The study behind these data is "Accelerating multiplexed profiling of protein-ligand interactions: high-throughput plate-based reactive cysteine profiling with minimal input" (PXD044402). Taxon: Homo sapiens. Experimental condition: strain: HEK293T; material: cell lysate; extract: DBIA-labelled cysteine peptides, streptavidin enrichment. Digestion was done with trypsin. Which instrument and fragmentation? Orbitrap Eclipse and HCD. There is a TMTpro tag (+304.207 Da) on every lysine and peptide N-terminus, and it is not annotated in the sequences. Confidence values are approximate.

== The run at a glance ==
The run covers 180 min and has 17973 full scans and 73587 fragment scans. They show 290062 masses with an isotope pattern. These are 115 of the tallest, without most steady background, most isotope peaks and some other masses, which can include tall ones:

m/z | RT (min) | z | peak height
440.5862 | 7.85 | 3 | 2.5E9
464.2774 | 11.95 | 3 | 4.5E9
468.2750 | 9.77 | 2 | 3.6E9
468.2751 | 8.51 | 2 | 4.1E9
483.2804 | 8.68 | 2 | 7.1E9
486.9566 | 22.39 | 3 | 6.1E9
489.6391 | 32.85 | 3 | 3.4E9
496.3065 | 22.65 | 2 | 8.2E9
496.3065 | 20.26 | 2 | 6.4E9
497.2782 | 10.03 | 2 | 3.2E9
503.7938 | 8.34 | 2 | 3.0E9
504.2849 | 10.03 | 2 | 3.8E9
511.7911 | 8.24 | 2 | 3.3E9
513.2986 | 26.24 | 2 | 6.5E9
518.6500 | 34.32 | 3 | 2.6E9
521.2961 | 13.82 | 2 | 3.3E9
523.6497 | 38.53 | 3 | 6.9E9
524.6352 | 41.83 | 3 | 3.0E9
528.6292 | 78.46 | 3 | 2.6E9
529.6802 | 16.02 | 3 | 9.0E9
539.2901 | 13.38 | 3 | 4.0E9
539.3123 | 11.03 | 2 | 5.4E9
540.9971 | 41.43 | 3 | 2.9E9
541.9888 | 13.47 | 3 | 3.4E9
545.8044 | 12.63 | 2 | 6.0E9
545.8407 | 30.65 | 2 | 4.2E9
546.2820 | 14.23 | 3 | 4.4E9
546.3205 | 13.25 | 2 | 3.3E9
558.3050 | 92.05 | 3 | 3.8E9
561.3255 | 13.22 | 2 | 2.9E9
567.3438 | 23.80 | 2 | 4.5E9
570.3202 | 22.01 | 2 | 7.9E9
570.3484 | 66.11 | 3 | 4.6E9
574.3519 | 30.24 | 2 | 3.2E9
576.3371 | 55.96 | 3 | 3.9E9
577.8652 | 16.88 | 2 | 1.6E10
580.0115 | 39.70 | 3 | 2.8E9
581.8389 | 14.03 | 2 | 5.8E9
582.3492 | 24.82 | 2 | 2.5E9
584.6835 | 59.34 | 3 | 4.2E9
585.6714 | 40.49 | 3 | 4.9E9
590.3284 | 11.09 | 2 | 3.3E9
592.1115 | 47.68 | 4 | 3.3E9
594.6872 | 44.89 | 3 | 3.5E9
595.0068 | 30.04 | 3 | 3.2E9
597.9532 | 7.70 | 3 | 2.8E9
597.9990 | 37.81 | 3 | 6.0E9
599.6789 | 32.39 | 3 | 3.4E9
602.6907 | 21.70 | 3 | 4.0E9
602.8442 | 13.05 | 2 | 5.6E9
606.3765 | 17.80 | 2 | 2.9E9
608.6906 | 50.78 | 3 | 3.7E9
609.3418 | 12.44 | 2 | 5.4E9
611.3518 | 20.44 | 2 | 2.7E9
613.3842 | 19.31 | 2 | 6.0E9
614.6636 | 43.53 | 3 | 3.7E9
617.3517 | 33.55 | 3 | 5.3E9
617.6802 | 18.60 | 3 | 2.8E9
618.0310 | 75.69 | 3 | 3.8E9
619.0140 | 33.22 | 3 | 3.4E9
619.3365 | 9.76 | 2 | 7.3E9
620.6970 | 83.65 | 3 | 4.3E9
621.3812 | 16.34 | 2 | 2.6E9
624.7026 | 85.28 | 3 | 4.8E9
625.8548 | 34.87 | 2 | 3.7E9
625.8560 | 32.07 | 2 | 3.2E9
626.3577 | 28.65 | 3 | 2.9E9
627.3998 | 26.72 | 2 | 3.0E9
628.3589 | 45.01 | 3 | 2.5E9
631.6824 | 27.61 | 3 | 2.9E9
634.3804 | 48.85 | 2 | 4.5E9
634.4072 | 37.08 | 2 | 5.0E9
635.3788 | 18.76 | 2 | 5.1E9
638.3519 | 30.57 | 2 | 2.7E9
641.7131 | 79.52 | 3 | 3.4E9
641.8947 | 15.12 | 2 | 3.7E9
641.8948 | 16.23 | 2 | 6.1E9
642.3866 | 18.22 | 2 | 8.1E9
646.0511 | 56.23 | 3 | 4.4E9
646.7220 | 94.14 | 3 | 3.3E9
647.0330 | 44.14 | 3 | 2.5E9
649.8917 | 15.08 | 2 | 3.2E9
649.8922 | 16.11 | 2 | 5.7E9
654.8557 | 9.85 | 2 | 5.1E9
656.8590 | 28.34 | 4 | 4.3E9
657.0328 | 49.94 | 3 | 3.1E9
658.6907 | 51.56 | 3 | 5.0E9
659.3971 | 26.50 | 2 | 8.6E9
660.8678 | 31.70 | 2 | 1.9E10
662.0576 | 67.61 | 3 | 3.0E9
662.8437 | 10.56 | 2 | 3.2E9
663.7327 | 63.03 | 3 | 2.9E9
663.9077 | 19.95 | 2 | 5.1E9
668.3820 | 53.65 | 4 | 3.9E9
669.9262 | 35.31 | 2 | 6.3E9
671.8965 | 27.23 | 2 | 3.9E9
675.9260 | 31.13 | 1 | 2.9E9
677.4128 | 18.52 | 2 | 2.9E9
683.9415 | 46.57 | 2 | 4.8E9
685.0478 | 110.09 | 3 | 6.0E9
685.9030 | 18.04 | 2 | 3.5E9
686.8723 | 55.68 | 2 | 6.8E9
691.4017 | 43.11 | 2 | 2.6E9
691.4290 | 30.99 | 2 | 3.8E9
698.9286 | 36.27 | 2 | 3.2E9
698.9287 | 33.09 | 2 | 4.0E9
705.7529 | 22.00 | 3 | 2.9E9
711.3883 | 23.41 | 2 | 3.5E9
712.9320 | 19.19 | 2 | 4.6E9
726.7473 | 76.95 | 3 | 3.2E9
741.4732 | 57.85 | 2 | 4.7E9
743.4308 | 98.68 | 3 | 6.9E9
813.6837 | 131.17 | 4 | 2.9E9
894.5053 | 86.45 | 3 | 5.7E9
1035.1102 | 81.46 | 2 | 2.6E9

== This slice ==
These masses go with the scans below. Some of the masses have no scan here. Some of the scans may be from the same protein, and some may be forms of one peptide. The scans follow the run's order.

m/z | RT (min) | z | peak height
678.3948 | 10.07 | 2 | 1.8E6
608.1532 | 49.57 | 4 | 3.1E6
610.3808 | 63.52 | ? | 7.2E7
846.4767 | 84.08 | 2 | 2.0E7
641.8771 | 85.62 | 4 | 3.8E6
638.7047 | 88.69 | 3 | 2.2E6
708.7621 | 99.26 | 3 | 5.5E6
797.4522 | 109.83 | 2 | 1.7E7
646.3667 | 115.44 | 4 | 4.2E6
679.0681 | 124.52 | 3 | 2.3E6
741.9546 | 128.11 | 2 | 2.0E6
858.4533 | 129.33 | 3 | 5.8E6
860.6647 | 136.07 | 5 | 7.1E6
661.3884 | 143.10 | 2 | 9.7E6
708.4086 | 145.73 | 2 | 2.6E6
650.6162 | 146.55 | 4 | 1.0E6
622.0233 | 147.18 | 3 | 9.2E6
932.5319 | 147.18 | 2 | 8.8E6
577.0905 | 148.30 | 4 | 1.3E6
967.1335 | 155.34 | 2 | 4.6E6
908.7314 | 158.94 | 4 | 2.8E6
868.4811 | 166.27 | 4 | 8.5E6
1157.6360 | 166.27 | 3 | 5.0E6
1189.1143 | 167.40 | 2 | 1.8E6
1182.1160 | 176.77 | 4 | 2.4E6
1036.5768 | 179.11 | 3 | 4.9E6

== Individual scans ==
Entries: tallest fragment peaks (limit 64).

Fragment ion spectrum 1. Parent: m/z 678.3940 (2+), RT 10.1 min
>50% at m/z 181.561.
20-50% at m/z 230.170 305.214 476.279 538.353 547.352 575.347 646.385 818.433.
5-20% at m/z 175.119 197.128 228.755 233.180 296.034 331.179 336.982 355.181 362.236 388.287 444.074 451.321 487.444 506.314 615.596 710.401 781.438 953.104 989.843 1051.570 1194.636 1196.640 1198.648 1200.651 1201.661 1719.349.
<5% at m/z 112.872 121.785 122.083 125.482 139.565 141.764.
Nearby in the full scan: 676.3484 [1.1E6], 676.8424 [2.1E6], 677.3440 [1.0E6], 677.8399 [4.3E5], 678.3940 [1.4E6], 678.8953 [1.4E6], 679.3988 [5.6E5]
Fragment assignments: 451.321 y_1 +K | 538.353 y_2 +S | 710.401 y_4 +GD | 781.438 y_5 +A | 362.236 b_1 +G | 476.279 b_2 +N | 575.347 b_3 +V | 646.385 b_4 +A | 818.433 b_6 +GD | 547.352 a_3 | 305.214 cleaved tag
Rank 1: GNVAGDSK (confidence 99%)

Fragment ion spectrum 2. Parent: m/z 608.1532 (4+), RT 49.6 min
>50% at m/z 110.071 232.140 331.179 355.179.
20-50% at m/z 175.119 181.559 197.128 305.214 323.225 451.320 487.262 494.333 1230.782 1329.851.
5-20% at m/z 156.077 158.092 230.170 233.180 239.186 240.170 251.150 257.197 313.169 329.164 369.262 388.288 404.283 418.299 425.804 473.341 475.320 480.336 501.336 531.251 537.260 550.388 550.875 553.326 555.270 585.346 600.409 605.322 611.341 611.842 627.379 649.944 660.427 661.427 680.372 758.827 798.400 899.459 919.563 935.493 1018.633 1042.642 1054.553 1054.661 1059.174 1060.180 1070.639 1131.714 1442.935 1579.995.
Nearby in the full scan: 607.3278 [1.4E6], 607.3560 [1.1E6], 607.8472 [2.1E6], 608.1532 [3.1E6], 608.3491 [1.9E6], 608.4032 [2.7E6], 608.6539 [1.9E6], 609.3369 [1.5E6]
Fragment assignments: 175.119 y_1 +R | 487.262 y_5 | 919.563 y_6 +K | 1018.633 y_7 +V | 1131.714 y_8 +L | 1230.782 y_9 +V | 1329.851 y_10 +V | 1442.935 y_11 +L | 1579.995 y_12 +H | 369.262 b_1++ +K | 425.804 b_2++ +I | 494.333 b_3++ +H | 550.875 b_4++ +L | 600.409 b_5++ +V | 649.944 b_6++ +V | 158.092 y_1-NH3 | 110.071 immonium H | 305.214 cleaved tag
Rank 1: KIHLVVLVKPSGAR (confidence 99%)

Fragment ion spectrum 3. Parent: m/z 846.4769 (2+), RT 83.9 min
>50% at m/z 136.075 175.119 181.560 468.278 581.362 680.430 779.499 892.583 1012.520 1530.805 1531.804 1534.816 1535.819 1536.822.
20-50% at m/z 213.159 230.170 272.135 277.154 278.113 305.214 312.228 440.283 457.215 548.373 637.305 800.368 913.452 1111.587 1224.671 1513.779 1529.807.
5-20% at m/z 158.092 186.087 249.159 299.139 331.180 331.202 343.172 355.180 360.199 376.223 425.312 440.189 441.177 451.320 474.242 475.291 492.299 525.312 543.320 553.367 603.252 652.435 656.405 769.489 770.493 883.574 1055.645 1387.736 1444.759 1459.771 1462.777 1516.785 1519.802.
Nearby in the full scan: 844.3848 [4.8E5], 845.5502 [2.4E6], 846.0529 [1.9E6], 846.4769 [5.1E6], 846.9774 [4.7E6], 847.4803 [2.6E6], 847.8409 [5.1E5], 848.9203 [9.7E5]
Fragment assignments: 175.119 y_1 +R | 360.199 y_3 +AN | 474.242 y_4 +N | 637.305 y_5 +Y | 800.368 y_6 +Y | 913.452 y_7 +L | 1012.520 y_8 +V | 1111.587 y_9 +V | 1224.671 y_10 +L | 468.278 b_1 +Y | 581.362 b_2 +L | 680.430 b_3 +V | 779.499 b_4 +V | 892.583 b_5 +L | 1055.645 b_6 +Y | 158.092 y_1-NH3 | 272.135 y_2-NH3 | 343.172 y_3-NH3 | 457.215 y_4-NH3 | 440.283 a_1 | 553.367 a_2 | 652.435 a_3 | 186.087 int NA | 213.159 int LV | 249.159 int LY-CO | 277.154 int LY | 278.113 int YN | 312.228 int LVV | 376.223 int VLY | 425.312 int LVVL | 441.177 int YYN | 475.291 int VVLY | 136.075 immonium Y | 305.214 cleaved tag
Rank 1: YLVVLYYNANR (confidence 99%)

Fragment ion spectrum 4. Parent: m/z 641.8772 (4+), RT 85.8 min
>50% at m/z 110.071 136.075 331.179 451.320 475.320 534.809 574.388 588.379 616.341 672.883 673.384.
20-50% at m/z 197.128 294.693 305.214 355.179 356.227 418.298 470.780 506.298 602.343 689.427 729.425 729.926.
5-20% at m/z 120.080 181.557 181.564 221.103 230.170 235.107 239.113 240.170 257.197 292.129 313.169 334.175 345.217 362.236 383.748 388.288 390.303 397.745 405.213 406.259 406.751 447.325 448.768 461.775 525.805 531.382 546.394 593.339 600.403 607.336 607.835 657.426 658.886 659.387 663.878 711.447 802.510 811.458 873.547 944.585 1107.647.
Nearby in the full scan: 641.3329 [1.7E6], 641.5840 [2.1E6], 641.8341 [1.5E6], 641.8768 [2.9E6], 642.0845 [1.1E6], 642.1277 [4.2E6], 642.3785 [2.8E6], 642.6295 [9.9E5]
Fragment assignments: 451.320 y_1 +K | 588.379 y_2 +H | 294.693 y_2++ | 689.427 y_3 +T | 345.217 y_3++ | 802.510 y_4 +L | 873.547 y_5 +A | 944.585 y_6 +A | 1107.647 y_7 +Y | 362.236 b_1 +G | 475.320 b_2 +I | 574.388 b_3 +V | 711.447 b_4 +H | 356.227 b_4++ | 406.751 b_5++ +T | 470.780 b_6++ +Q | 506.298 b_7++ +A | 534.809 b_8++ +G | 616.341 b_9++ +Y | 672.883 b_10++ +L | 729.425 b_11++ +L | 397.745 b_5-H2O++ | 461.775 b_6-H2O++ | 525.805 b_8-H2O++ | 607.336 b_9-H2O++ | 663.878 b_10-H2O++ | 447.325 a_2 | 546.394 a_3 | 221.103 int HT-H2O | 235.107 int YA | 239.113 int HT | 292.129 int AGY | 334.175 int GYL | 405.213 int AGYL | 110.071 immonium H | 136.075 immonium Y | 305.214 cleaved tag | 607.835 b_9-H2O++ isotope | 673.384 b_10++ isotope | 729.926 b_11++ isotope
Rank 1: GIVHTQAGYLLYAALTHK (confidence 99%)

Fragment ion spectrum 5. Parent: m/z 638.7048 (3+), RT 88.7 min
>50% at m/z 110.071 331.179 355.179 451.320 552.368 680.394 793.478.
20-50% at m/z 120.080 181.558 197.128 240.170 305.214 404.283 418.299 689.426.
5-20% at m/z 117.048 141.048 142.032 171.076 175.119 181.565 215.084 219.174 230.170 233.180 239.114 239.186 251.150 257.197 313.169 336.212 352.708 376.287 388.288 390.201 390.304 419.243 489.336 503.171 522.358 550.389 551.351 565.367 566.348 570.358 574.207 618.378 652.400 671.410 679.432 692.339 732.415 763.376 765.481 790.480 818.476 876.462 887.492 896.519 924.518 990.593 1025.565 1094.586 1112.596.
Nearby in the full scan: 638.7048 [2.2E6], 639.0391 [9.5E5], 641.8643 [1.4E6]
Fragment assignments: 451.320 y_1 +K | 552.368 y_2 +T | 689.426 y_3 +H | 990.593 y_6 +TSL | 404.283 b_1 +V | 551.351 b_2 +F | 680.394 b_3 +E | 793.478 b_4 +L | 924.518 b_5 +M | 1025.565 b_6 +T | 1112.596 b_7 +S | 671.410 y_3-H2O | 336.212 y_3-H2O++ | 1094.586 b_7-H2O | 376.287 a_1 | 652.400 a_3 | 765.481 a_4 | 896.519 a_5 | 239.114 int HT | 251.150 int LH | 390.201 int FEL | 110.071 immonium H | 120.080 immonium F | 305.214 cleaved tag
Rank 1: VFELMTSLHTK (confidence 99%)

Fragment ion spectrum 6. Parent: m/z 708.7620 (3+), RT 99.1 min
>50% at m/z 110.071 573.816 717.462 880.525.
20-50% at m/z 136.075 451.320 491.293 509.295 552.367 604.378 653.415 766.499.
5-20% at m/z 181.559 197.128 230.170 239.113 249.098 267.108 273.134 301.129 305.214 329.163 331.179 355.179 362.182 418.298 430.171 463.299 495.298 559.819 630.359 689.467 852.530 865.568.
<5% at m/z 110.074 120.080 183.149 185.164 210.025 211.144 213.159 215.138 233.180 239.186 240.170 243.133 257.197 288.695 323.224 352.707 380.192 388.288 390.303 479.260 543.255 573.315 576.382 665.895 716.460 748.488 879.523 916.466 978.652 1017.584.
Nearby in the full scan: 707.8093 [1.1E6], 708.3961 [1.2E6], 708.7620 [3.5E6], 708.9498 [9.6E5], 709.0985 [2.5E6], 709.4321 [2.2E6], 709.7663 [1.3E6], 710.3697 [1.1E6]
Fragment assignments: 451.320 y_1 +K | 552.367 y_2 +T | 653.415 y_3 +T | 766.499 y_4 +L | 865.568 y_5 +V | 978.652 y_6 +L | 491.293 b_1 +W | 604.378 b_2 +L | 717.462 b_3 +L | 880.525 b_4 +Y | 1017.584 b_5 +H | 509.295 b_5++ | 573.816 b_6++ +E | 630.359 b_7++ +L | 748.488 y_4-H2O | 463.299 a_1 | 576.382 a_2 | 689.467 a_3 | 852.530 a_4 | 185.164 int LV-CO | 197.128 int LT-H2O | 213.159 int LV | 215.138 int LT | 239.113 int HE-CO | 243.133 int EL | 249.098 int HE-H2O | 267.108 int HE | 273.134 int YH-CO | 301.129 int YH | 362.182 int HEL-H2O | 380.192 int HEL | 430.171 int YHE | 479.260 int HELV | 543.255 int LYHE | 110.071 immonium H | 136.075 immonium Y | 305.214 cleaved tag
Rank 1: WLLYHELVLTTK (confidence 99%)

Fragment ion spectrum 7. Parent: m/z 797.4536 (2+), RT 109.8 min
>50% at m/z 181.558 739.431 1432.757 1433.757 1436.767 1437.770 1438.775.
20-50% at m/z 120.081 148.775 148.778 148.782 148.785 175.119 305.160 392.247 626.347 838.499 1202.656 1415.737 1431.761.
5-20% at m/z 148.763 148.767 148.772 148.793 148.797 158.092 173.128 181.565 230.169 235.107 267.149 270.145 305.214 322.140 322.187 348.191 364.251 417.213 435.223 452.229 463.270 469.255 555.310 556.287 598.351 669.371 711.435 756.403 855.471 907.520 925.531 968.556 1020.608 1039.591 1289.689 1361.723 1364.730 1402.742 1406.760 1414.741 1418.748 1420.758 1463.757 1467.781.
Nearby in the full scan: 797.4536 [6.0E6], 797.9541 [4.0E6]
Fragment assignments: 175.119 y_1 +R | 322.187 y_2 +F | 469.255 y_3 +F | 556.287 y_4 +S | 669.371 y_5 +L | 756.403 y_6 +S | 855.471 y_7 +V | 968.556 y_8 +L | 1039.591 y_9 +A | 1202.656 y_10 +Y | 392.247 b_1 +S | 555.310 b_2 +Y | 626.347 b_3 +A | 739.431 b_4 +L | 838.499 b_5 +V | 925.531 b_6 +S | 158.092 y_1-NH3 | 305.160 y_2-NH3 | 452.229 y_3-NH3 | 907.520 b_6-H2O | 1020.608 b_7-H2O | 364.251 a_1 | 598.351 a_3 | 711.435 a_4 | 348.191 int YAL | 435.223 int SLSF | 120.081 immonium F | 305.214 cleaved tag
Rank 1: SYALVSLSFFR (confidence 99%)

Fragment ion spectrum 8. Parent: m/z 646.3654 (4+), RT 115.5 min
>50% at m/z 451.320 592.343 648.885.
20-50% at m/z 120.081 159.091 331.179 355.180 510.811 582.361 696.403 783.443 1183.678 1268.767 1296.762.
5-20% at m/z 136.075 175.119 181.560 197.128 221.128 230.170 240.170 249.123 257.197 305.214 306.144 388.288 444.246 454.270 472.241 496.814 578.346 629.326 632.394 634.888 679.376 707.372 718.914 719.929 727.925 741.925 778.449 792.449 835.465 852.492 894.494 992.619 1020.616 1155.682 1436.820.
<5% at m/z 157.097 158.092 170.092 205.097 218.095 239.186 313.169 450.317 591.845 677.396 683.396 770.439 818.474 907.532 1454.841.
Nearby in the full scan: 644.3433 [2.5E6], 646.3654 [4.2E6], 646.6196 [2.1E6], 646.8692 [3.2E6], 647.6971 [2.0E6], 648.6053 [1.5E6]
Fragment assignments: 451.320 y_1 +K | 582.361 y_2 +M | 696.403 y_3 +N | 852.492 y_5 +GV | 907.532 b_5 | 454.270 b_5++ | 1020.616 b_6 +L | 510.811 b_6++ | 1183.678 b_7 +Y | 592.343 b_7++ | 1296.762 b_8 +I | 648.885 b_8++ | 741.925 b_9++ +W | 792.449 b_10++ +T | 894.494 b_12++ +FG | 679.376 y_3-NH3 | 778.449 y_4-NH3 | 835.465 y_5-NH3 | 783.443 b_10-H2O++ | 992.619 a_6 | 1155.682 a_7 | 1268.767 a_8 | 157.097 int GV | 197.128 int PV | 205.097 int FG | 221.128 int TF-CO | 249.123 int TF | 306.144 int TFG | 120.081 immonium F | 136.075 immonium Y | 159.091 immonium W | 305.214 cleaved tag
Rank 1: RPVYSLYIWTFGVNMK (confidence 99%)

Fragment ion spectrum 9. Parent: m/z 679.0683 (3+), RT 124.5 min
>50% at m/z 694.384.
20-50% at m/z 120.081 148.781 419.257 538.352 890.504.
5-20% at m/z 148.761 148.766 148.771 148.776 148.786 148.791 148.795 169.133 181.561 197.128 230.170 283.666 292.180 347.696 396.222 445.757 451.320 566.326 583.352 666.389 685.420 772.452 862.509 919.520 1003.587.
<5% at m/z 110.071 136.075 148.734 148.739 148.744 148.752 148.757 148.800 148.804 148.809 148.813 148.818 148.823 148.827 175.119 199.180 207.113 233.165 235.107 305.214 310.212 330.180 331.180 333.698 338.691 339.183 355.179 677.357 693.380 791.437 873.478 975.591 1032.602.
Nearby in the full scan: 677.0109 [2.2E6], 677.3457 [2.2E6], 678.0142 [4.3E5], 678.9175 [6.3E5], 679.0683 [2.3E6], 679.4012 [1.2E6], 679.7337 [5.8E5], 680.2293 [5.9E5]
Fragment assignments: 451.320 y_1 +K | 538.352 y_2 +S | 685.420 y_3 +F | 772.452 y_4 +S | 919.520 y_5 +F | 1032.602 y_6 +I | 419.257 b_1 +N | 566.326 b_2 +F | 694.384 b_3 +Q | 791.437 b_4 +P | 890.504 b_5 +V | 1003.587 b_6 +I | 677.357 b_3-NH3 | 873.478 b_5-NH3 | 666.389 a_3 | 862.509 a_5 | 975.591 a_6 | 169.133 int PV-CO | 197.128 int PV | 207.113 int FS-CO | 235.107 int FS | 310.212 int PVI | 120.081 immonium F | 305.214 cleaved tag
Rank 1: NFQPVIIFSFSK (confidence 99%)

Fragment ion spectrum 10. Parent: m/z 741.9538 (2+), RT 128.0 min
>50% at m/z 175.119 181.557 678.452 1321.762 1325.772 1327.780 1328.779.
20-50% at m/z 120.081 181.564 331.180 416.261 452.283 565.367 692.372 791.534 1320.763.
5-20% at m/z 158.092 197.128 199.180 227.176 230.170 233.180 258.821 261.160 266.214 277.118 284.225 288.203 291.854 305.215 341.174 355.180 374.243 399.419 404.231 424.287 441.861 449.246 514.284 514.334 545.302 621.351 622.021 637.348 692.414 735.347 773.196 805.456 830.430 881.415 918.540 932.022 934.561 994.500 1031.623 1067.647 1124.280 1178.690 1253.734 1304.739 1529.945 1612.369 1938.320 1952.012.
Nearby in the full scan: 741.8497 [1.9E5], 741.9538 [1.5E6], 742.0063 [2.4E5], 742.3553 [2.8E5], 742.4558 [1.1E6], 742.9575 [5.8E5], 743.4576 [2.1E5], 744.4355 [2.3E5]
Fragment assignments: 175.119 y_1 +R | 288.203 y_2 +I | 416.261 y_3 +Q | 545.302 y_4 +E | 692.372 y_5 +F | 805.456 y_6 +I | 918.540 y_7 +I | 1031.623 y_8 +I | 452.283 b_1 +F | 565.367 b_2 +I | 678.452 b_3 +I | 791.534 b_4 +I | 1067.647 b_6 +FE | 158.092 y_1-NH3 | 424.287 a_1 | 374.243 int IIF | 120.081 immonium F | 305.215 cleaved tag
Rank 1: FIIIFEQIR (confidence 99%)

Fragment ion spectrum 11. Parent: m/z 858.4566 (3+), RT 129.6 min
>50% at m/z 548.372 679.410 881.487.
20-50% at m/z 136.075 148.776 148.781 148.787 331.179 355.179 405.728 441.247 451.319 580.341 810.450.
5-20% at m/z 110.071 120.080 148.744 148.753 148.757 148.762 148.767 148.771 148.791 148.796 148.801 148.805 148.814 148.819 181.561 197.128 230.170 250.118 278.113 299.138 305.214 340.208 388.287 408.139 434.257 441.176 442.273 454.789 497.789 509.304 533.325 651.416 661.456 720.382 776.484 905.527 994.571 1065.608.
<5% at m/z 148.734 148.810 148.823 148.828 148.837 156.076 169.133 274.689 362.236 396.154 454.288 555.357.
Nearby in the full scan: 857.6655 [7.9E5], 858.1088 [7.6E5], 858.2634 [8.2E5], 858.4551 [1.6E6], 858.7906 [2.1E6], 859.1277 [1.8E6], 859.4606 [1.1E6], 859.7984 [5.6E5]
Fragment assignments: 451.319 y_1 +K | 548.372 y_2 +P | 274.689 y_2++ | 661.456 y_3 +L | 776.484 y_4 +D | 905.527 y_5 +E | 362.236 b_1 +G | 509.304 b_2 +F | 580.341 b_3 +A | 679.410 b_4 +V | 810.450 b_5 +M | 881.487 b_6 +A | 994.571 b_7 +L | 1065.608 b_8 +A | 651.416 a_4 | 250.118 int YN-CO | 278.113 int YN | 408.139 int YED | 441.176 int YYN | 120.080 immonium F | 136.075 immonium Y | 305.214 cleaved tag
Rank 1: GFAVMALAYYNYEDLPK (confidence 99%)

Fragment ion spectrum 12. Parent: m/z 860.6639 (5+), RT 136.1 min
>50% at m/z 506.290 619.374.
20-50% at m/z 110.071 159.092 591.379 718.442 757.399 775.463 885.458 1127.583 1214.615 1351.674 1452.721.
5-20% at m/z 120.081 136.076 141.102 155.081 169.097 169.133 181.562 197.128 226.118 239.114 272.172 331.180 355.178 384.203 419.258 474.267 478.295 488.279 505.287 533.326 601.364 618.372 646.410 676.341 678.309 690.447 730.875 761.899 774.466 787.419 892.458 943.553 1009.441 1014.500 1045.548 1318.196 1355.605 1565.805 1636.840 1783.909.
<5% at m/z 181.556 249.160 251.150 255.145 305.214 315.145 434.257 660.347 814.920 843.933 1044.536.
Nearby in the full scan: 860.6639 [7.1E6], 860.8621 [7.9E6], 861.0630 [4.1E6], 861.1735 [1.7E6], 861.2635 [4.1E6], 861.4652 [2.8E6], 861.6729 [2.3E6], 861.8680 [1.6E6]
Fragment assignments: 272.172 y_2 +PR | 474.267 y_4 +TT | 660.347 y_5 +W | 757.399 y_6 +P | 885.458 y_7 +Q | 1014.500 y_8 +E | 1127.583 y_9 +L | 1214.615 y_10 +S | 1351.674 y_11 +H | 676.341 y_11++ | 1452.721 y_12 +T | 1565.805 y_13 +I | 1636.840 y_14 +A | 1783.909 y_15 +F | 892.458 y_15++ | 419.258 b_1 +N | 506.290 b_2 +S | 619.374 b_3 +L | 718.442 b_4 +V | 775.463 b_5 +G | 943.553 b_7 +PA | 255.145 y_2-NH3 | 488.279 b_2-H2O | 601.364 b_3-H2O | 478.295 a_2 | 591.379 a_3 | 690.447 a_4 | 141.102 int PA-CO | 155.081 int GP | 169.097 int PA | 169.133 int PV-CO | 197.128 int PV | 226.118 int QP | 239.114 int TH | 251.150 int LH | 315.145 int WQ | 355.178 int PAW | 110.071 immonium H | 120.081 immonium F | 136.076 immonium Y | 159.092 immonium W | 305.214 cleaved tag
Rank 1: NSLVGPAWQTGLHHLAGPVYIFAITHSLEQPWTTPR (confidence 99%)

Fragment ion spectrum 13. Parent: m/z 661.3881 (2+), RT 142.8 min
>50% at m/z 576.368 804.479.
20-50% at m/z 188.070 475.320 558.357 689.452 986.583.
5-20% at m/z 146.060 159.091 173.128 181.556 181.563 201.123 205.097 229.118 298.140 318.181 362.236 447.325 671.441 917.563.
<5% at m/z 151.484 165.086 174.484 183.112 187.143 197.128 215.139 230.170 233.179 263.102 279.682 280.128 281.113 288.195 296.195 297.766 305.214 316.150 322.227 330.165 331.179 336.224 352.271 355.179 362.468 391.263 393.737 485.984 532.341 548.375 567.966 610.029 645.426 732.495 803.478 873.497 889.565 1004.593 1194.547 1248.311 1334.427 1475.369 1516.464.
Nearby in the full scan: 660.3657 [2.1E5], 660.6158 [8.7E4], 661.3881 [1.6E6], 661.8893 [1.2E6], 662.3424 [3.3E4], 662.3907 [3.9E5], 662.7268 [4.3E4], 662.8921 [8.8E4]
Fragment assignments: 205.097 y_1 +W | 318.181 y_2 +L | 362.236 b_1 +G | 475.320 b_2 +I | 576.368 b_3 +T | 689.452 b_4 +I | 804.479 b_5 +D | 917.563 b_6 +I | 1004.593 b_7 +S | 558.357 b_3-H2O | 671.441 b_4-H2O | 986.583 b_7-H2O | 447.325 a_2 | 548.375 a_3 | 889.565 a_6 | 173.128 int IS-CO | 183.112 int IS-H2O | 187.143 int IT-CO | 197.128 int IT-H2O | 201.123 int IS | 215.139 int IT | 229.118 int ID | 298.140 int DIS-H2O | 316.150 int DIS | 330.165 int TID | 159.091 immonium W | 305.214 cleaved tag
Rank 1: GITIDISLW (confidence 99%)

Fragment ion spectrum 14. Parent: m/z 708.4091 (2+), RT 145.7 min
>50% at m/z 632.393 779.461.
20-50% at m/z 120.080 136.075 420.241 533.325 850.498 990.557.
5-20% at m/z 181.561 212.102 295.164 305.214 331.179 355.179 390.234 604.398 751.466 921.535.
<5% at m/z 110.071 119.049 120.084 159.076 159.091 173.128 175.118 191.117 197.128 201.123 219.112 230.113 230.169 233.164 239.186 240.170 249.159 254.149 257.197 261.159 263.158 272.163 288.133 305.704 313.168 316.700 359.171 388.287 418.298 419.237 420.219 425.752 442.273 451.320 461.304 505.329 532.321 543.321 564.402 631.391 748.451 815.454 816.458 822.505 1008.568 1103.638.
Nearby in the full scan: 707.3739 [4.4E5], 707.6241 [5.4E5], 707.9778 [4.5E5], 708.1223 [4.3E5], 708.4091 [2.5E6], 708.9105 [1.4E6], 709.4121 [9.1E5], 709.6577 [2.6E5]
Fragment assignments: 295.164 y_2 +YL | 420.241 b_1 +D | 533.325 b_2 +I | 632.393 b_3 +V | 779.461 b_4 +F | 850.498 b_5 +A | 921.535 b_6 +A | 1008.568 b_7 +S | 990.557 b_7-H2O | 1103.638 b_8-H2O | 505.329 a_2 | 604.398 a_3 | 751.466 a_4 | 822.505 a_5 | 159.076 int AS | 173.128 int SL-CO | 191.117 int FA-CO | 201.123 int SL | 212.102 int AAS-H2O | 219.112 int FA | 230.113 int AAS | 120.080 immonium F | 136.075 immonium Y | 305.214 cleaved tag
Rank 1: DIVFAASLYL (confidence 99%)

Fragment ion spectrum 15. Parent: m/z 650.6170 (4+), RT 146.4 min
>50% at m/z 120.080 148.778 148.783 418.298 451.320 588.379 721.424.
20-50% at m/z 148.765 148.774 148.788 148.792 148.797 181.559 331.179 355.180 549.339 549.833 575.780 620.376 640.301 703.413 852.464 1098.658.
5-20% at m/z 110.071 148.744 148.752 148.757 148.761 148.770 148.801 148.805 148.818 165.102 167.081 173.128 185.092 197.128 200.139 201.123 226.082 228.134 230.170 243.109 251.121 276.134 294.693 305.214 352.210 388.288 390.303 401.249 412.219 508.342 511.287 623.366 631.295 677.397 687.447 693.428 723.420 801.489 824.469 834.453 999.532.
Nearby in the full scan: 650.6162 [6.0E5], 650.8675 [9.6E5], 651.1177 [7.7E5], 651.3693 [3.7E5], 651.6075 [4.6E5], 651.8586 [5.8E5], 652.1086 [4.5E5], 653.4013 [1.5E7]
Fragment assignments: 451.320 y_1 +K | 588.379 y_2 +H | 294.693 y_2++ | 687.447 y_3 +V | 801.489 y_4 +N | 401.249 y_4++ | 1098.658 y_7 +PSI | 549.833 y_7++ | 623.366 y_8++ +F | 418.298 b_1 +L | 549.339 b_2 +M | 620.376 b_3 +A | 721.424 b_4 +T | 852.464 b_5 +M | 999.532 b_6 +F | 703.413 b_4-H2O | 834.453 b_5-H2O | 390.303 a_1 | 693.428 a_4 | 824.469 a_5 | 167.081 int PS-H2O | 173.128 int SI-CO | 185.092 int PS | 200.139 int NL-CO | 201.123 int SI | 228.134 int NL | 243.109 int QN | 276.134 int FQ | 412.219 int PSIN | 511.287 int PSINV | 110.071 immonium H | 120.080 immonium F | 305.214 cleaved tag
Rank 1: LMATMFQNLFPSINVHK (confidence 99%)

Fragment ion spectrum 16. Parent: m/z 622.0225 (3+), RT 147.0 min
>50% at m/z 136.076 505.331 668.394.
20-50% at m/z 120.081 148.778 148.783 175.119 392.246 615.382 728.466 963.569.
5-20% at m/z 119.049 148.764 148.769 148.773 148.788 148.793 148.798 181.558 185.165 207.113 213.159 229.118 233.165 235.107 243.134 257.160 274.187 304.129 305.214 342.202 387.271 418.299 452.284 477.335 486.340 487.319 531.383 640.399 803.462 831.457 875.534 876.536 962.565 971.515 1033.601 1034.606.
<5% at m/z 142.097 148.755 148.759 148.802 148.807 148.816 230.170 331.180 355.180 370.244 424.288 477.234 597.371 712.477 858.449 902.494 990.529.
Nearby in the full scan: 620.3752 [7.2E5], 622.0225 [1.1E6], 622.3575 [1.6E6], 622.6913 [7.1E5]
Fragment assignments: 175.119 y_1 +R | 274.187 y_2 +V | 387.271 y_3 +L | 486.340 y_4 +V | 615.382 y_5 +E | 728.466 y_6 +L | 875.534 y_7 +F | 962.565 y_8 +S | 1033.601 y_9 +A | 392.246 b_1 +S | 505.331 b_2 +L | 668.394 b_3 +Y | 831.457 b_4 +Y | 902.494 b_5 +A | 257.160 y_2-NH3 | 370.244 y_3-NH3 | 597.371 y_5-H2O | 487.319 b_2-H2O | 971.515 b_6-H2O | 477.335 a_2 | 640.399 a_3 | 803.462 a_4 | 185.165 int VL-CO | 207.113 int YA-CO | 213.159 int VL | 229.118 int EV | 235.107 int YA | 243.134 int LE | 342.202 int LEV | 477.234 int SFLE | 120.081 immonium F | 136.076 immonium Y | 305.214 cleaved tag | 876.536 y_7 isotope
Rank 1: SLYYASFLEVLVR (confidence 99%)

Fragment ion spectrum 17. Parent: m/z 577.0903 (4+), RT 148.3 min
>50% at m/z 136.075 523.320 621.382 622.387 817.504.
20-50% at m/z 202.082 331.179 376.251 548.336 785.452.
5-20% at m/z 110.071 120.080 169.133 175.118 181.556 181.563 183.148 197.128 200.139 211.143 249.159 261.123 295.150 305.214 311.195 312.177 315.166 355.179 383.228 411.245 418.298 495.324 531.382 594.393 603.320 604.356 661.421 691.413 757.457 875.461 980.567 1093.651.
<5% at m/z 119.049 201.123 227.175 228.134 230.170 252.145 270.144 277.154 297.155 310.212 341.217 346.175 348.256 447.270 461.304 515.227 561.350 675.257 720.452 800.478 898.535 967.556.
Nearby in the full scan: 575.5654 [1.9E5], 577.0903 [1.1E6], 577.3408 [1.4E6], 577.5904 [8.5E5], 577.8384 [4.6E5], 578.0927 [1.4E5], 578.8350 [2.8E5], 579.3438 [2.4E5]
Fragment assignments: 175.118 y_1 +R | 312.177 y_2 +H | 411.245 y_3 +V | 621.382 y_5 +PL | 311.195 y_5++ | 720.452 y_6 +V | 817.504 y_7 +P | 980.567 y_8 +Y | 1093.651 y_9 +L | 376.251 b_1 +A | 523.320 b_2 +F | 622.387 b_3 +V | 785.452 b_4 +Y | 898.535 b_5 +L | 295.150 y_2-NH3 | 604.356 y_5-NH3 | 800.478 y_7-NH3 | 967.556 b_6-H2O | 348.256 a_1 | 495.324 a_2 | 594.393 a_3 | 757.457 a_4 | 169.133 int PV-CO | 183.148 int PL-CO | 197.128 int PV | 200.139 int NL-CO | 201.123 int LS | 202.082 int SN | 211.143 int PL | 227.175 int LL | 228.134 int NL | 249.159 int YL-CO | 261.123 int YP | 277.154 int YL | 297.155 int LSN-H2O | 310.212 int VPL | 315.166 int LSN | 341.217 int NLL | 447.270 int PLVH | 110.071 immonium H | 120.080 immonium F | 136.075 immonium Y | 305.214 cleaved tag
Rank 1: AFVYLSNLLYPVPLVHR (confidence 99%)

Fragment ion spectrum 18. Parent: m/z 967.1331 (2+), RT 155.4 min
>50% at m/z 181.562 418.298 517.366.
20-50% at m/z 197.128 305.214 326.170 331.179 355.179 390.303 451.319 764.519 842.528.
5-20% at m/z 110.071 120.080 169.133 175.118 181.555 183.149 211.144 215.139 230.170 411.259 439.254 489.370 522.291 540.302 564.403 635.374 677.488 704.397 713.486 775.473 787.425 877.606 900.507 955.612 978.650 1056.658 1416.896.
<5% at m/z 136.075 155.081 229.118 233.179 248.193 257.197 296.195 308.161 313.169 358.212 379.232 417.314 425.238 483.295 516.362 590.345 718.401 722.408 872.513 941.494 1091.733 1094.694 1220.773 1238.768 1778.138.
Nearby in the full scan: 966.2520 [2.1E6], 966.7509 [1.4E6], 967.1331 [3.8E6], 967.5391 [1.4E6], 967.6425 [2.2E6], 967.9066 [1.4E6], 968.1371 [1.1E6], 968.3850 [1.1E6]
Fragment assignments: 451.319 y_1 +K | 564.403 y_2 +L | 677.488 y_3 +L | 764.519 y_4 +S | 877.606 y_5 +I | 978.650 y_6 +T | 1091.733 y_7 +I | 1220.773 y_8 +E | 1416.896 y_10 +PV | 418.298 b_1 +I | 517.366 b_2 +V | 713.486 b_4 +PV | 842.528 b_5 +E | 955.612 b_6 +I | 1056.658 b_7 +T | 1238.768 b_9-H2O | 390.303 a_1 | 489.370 a_2 | 169.133 int VP-CO | 197.128 int VP | 215.139 int IT | 229.118 int VE | 296.195 int VPV | 308.161 int PVE-H2O | 326.170 int PVE | 425.238 int VPVE | 439.254 int PVEI | 540.302 int PVEIT | 305.214 cleaved tag
Rank 1: IVPVEITISLLK (confidence 99%)

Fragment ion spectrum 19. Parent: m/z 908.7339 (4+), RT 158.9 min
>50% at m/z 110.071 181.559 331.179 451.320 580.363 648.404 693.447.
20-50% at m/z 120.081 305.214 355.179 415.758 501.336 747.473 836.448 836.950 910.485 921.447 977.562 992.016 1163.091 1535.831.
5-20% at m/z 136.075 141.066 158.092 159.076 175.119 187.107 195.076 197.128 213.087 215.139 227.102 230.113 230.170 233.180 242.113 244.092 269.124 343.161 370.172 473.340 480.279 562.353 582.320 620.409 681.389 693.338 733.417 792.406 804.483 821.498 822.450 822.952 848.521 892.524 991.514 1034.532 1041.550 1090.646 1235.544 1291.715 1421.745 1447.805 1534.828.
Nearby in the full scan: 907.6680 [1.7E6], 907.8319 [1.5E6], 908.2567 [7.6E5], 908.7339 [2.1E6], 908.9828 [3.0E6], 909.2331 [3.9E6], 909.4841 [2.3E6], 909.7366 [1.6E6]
Fragment assignments: 451.320 y_1 +K | 580.363 y_2 +E | 693.447 y_3 +L | 821.498 y_4 +Q | 501.336 b_2 +PV | 648.404 b_3 +F | 747.473 b_4 +V | 848.521 b_5 +T | 977.562 b_6 +E | 1090.646 b_7 +I | 1421.745 b_10 +TDD | 1534.828 b_11 +L | 836.448 b_12++ +H | 991.514 b_14++ +FY | 562.353 y_2-H2O | 804.483 y_4-NH3 | 1291.715 y_9-NH3 | 473.340 a_2 | 620.409 a_3 | 141.066 int TG-H2O | 159.076 int TG | 197.128 int IT-H2O | 215.139 int IT | 230.113 int TQ | 244.092 int QD | 343.161 int VQD | 110.071 immonium H | 120.081 immonium F | 136.075 immonium Y | 305.214 cleaved tag | 836.950 b_12++ isotope | 1535.831 b_11 isotope
Rank 1: PVFVTEITDDLHFYVQDVETGTQLEK (confidence 99%)

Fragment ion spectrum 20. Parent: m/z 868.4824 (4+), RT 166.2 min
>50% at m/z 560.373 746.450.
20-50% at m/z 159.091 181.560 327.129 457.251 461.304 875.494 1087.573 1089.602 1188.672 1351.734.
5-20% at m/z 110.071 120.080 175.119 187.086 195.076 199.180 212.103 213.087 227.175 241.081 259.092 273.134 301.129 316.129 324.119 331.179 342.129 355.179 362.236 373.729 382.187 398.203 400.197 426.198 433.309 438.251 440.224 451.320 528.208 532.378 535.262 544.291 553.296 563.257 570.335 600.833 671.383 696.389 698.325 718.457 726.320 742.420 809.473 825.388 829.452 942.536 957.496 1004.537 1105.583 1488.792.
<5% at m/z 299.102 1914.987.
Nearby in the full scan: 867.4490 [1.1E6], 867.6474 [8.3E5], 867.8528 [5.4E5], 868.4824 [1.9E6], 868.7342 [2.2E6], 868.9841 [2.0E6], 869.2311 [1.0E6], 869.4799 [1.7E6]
Fragment assignments: 175.119 y_1 +R | 457.251 y_4 +PNA | 570.335 y_5 +I | 671.383 y_6 +T | 742.420 y_7 +A | 829.452 y_8 +S | 942.536 y_9 +L | 1089.602 y_10 +F | 1188.672 y_11 +V | 1351.734 y_12 +Y | 1488.792 y_13 +H | 957.496 y_17++ | 362.236 b_1 +G | 461.304 b_2 +V | 560.373 b_3 +V | 746.450 b_4 +W | 875.494 b_5 +E | 1004.537 b_6 +E | 1105.583 b_7 +T | 440.224 y_4-NH3 | 1087.573 b_7-H2O | 433.309 a_2 | 532.378 a_3 | 718.457 a_4 | 199.180 int II-CO | 212.103 int PN | 213.087 int PD | 227.175 int II | 241.081 int EE-H2O | 259.092 int EE | 273.134 int HY-CO | 301.129 int HY | 316.129 int WE | 327.129 int PDN | 400.197 int VHY | 426.198 int PDNV | 563.257 int PDNVH | 726.320 int PDNVHY | 110.071 immonium H | 120.080 immonium F | 159.091 immonium W
Rank 1: GVVWEETIILLPDNVHYVFLSATIPNAR (confidence 99%)

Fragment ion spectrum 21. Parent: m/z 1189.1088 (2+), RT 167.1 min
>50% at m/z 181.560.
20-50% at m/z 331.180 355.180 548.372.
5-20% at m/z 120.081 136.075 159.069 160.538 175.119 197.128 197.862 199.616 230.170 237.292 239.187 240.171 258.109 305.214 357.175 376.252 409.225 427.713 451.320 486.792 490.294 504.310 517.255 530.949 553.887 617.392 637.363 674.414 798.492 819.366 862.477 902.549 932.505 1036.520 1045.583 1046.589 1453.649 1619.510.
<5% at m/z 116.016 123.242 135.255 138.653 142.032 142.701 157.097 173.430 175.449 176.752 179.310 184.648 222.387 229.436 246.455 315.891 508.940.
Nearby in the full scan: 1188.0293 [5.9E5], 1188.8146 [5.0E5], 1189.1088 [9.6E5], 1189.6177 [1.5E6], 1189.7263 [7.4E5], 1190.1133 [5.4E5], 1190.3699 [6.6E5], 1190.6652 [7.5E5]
Fragment assignments: no ion series assigned
Rank 1: unknown

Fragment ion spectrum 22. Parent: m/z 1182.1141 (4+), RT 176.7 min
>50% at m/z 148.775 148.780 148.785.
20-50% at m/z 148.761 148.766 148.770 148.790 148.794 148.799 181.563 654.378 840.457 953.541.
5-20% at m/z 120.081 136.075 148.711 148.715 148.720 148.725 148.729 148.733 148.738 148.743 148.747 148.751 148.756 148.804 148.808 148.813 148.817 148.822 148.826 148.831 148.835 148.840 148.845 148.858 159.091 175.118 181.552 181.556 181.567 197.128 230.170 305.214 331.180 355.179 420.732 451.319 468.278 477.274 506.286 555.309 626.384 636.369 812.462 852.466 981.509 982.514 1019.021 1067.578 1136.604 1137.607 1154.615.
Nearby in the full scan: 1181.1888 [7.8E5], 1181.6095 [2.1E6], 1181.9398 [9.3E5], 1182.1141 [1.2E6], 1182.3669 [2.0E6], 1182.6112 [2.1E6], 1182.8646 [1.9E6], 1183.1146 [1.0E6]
Fragment assignments: 175.118 y_1 +R | 852.466 y_8 | 981.509 y_9 +E | 468.278 b_1 +Y | 555.309 b_2 +S | 654.378 b_3 +V | 840.457 b_4 +W | 953.541 b_5 +I | 1067.578 b_7 +GG | 1154.615 b_8 +S | 636.369 b_3-H2O | 1136.604 b_8-H2O | 626.384 a_3 | 812.462 a_4 | 120.081 immonium F | 136.075 immonium Y | 159.091 immonium W | 305.214 cleaved tag | 982.514 y_9 isotope | 1137.607 b_8-H2O isotope
Rank 1: YSVWIGGSILASLSTFQQM[+15.9949]WISKQEYDESGPSIVHR selected as M+1 (confidence 80%); else none of these (confidence 20%)

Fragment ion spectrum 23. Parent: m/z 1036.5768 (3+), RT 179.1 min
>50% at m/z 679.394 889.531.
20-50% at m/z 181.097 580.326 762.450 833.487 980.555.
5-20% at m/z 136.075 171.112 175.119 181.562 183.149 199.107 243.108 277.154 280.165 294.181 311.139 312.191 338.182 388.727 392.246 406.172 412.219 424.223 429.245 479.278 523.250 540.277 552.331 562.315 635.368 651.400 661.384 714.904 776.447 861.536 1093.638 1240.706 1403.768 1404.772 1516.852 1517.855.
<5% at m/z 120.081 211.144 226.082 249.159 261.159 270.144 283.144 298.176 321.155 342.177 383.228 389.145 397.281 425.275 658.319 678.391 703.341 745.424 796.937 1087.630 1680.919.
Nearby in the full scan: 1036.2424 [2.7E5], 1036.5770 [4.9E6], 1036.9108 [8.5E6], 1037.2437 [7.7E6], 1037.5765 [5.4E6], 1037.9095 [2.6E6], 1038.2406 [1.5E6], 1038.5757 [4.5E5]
Fragment assignments: 175.119 y_1 +R | 338.182 y_2 +Y | 762.450 y_6 | 833.487 y_7 +A | 980.555 y_8 +F | 1093.638 y_9 +L | 1240.706 y_10 +F | 1403.768 y_11 +Y | 1516.852 y_12 +L | 392.246 b_1 +S | 479.278 b_2 +S | 580.326 b_3 +T | 679.394 b_4 +V | 776.447 b_5 +P | 889.531 b_6 +I | 1087.630 b_8 +PT | 321.155 y_2-NH3 | 745.424 y_6-NH3 | 562.315 b_3-H2O | 661.384 b_4-H2O | 552.331 a_3 | 651.400 a_4 | 861.536 a_6 | 171.112 int PT-CO | 181.097 int PT-H2O | 183.149 int PI-CO | 199.107 int PT | 211.144 int PI | 243.108 int NQ | 249.159 int YL-CO | 261.159 int FL | 270.144 int APT | 277.154 int YL | 280.165 int TVP-H2O | 283.144 int YF-CO | 294.181 int IPT-H2O | 298.176 int TVP | 311.139 int YF | 312.191 int IPT | 342.177 int VNQ | 383.228 int APTL | 406.172 int NQY | 412.219 int PTVN | 424.223 int LYF | 425.275 int PTLI | 540.277 int PTVNQ | 703.341 int PTVNQY | 120.081 immonium F | 136.075 immonium Y | 1404.772 y_11 isotope | 1517.855 y_12 isotope
Rank 1: SSTVPIPTVNQYLYFLFAPTLIYR (confidence 99%)

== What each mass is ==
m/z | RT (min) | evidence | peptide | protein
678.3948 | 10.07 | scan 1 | GNVAGDSK | EEF1A1 (or a close relative)
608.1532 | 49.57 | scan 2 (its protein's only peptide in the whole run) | KIHLVVLVKPSGAR | CXADR (rests on one peptide)
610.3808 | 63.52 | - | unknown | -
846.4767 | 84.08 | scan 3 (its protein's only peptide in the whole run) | YLVVLYYNANR | SF3B6 (rests on one peptide)
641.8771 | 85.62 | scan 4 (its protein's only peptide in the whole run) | GIVHTQAGYLLYAALTHK | ACSS1 (rests on one peptide)
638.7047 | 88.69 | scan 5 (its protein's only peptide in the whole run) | VFELMTSLHTK | PSME1 (rests on one peptide)
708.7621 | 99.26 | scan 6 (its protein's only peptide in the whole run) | WLLYHELVLTTK | DHX16 (rests on one peptide)
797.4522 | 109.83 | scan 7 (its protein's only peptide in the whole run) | SYALVSLSFFR | INSR (rests on one peptide)
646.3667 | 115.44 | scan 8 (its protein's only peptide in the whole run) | RPVYSLYIWTFGVNMK | PISD (rests on one peptide)
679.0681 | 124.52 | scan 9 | NFQPVIIFSFSK | MTREX
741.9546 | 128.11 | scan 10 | FIIIFEQIR | SOAT1
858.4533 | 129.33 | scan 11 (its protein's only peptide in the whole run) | GFAVMALAYYNYEDLPK | ACOT1 (or a close relative) (rests on one peptide)
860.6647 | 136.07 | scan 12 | NSLVGPAWQTGLHHLAGPVYIFAITHSLEQPWTTPR | TTI2
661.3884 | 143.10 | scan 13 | GITIDISLW | EEF1A1 (or a close relative)
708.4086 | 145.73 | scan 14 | DIVFAASLYL | MTREX
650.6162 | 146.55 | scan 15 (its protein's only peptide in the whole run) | LMATMFQNLFPSINVHK | PPAN (rests on one peptide)
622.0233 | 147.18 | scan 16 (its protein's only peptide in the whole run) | SLYYASFLEVLVR | EIF3J (rests on one peptide)
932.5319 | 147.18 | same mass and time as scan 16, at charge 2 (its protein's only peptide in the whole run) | SLYYASFLEVLVR | EIF3J (rests on one peptide)
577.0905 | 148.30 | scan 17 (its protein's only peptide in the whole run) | AFVYLSNLLYPVPLVHR | KIF1A (rests on one peptide)
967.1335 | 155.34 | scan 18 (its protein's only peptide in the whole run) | IVPVEITISLLK | CMPK1 (rests on one peptide)
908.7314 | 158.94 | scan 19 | PVFVTEITDDLHFYVQDVETGTQLEK | SND1
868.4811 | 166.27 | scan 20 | GVVWEETIILLPDNVHYVFLSATIPNAR | MTREX
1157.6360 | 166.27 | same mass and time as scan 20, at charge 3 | GVVWEETIILLPDNVHYVFLSATIPNAR | MTREX
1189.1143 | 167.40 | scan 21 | unknown | -
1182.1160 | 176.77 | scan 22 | YSVWIGGSILASLSTFQQM[+15.9949]WISKQEYDESGPSIVHR selected as M+1 (uncertain) | ACTG1 (or a close relative), if the peptide is right
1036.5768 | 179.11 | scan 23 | SSTVPIPTVNQYLYFLFAPTLIYR | SOAT1

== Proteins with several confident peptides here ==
- Scans 1 and 13: 2 peptides of Elongation factor 1-alpha 1 (EEF1A1, P68104). These scans cover residues 70-78 and 323-330 of its 462 residues. Each could also come from a close relative.
- Scans 9, 14 and 20: 3 peptides of Exosome RNA helicase MTR4 (MTREX, P42285). These scans cover residues 263-290, 385-396 and 1033-1042 of its 1042 residues.
- Scans 10 and 23: 2 peptides of Sterol O-acyltransferase 1 (SOAT1, P35610). These scans cover residues 254-262 and 286-309 of its 550 residues.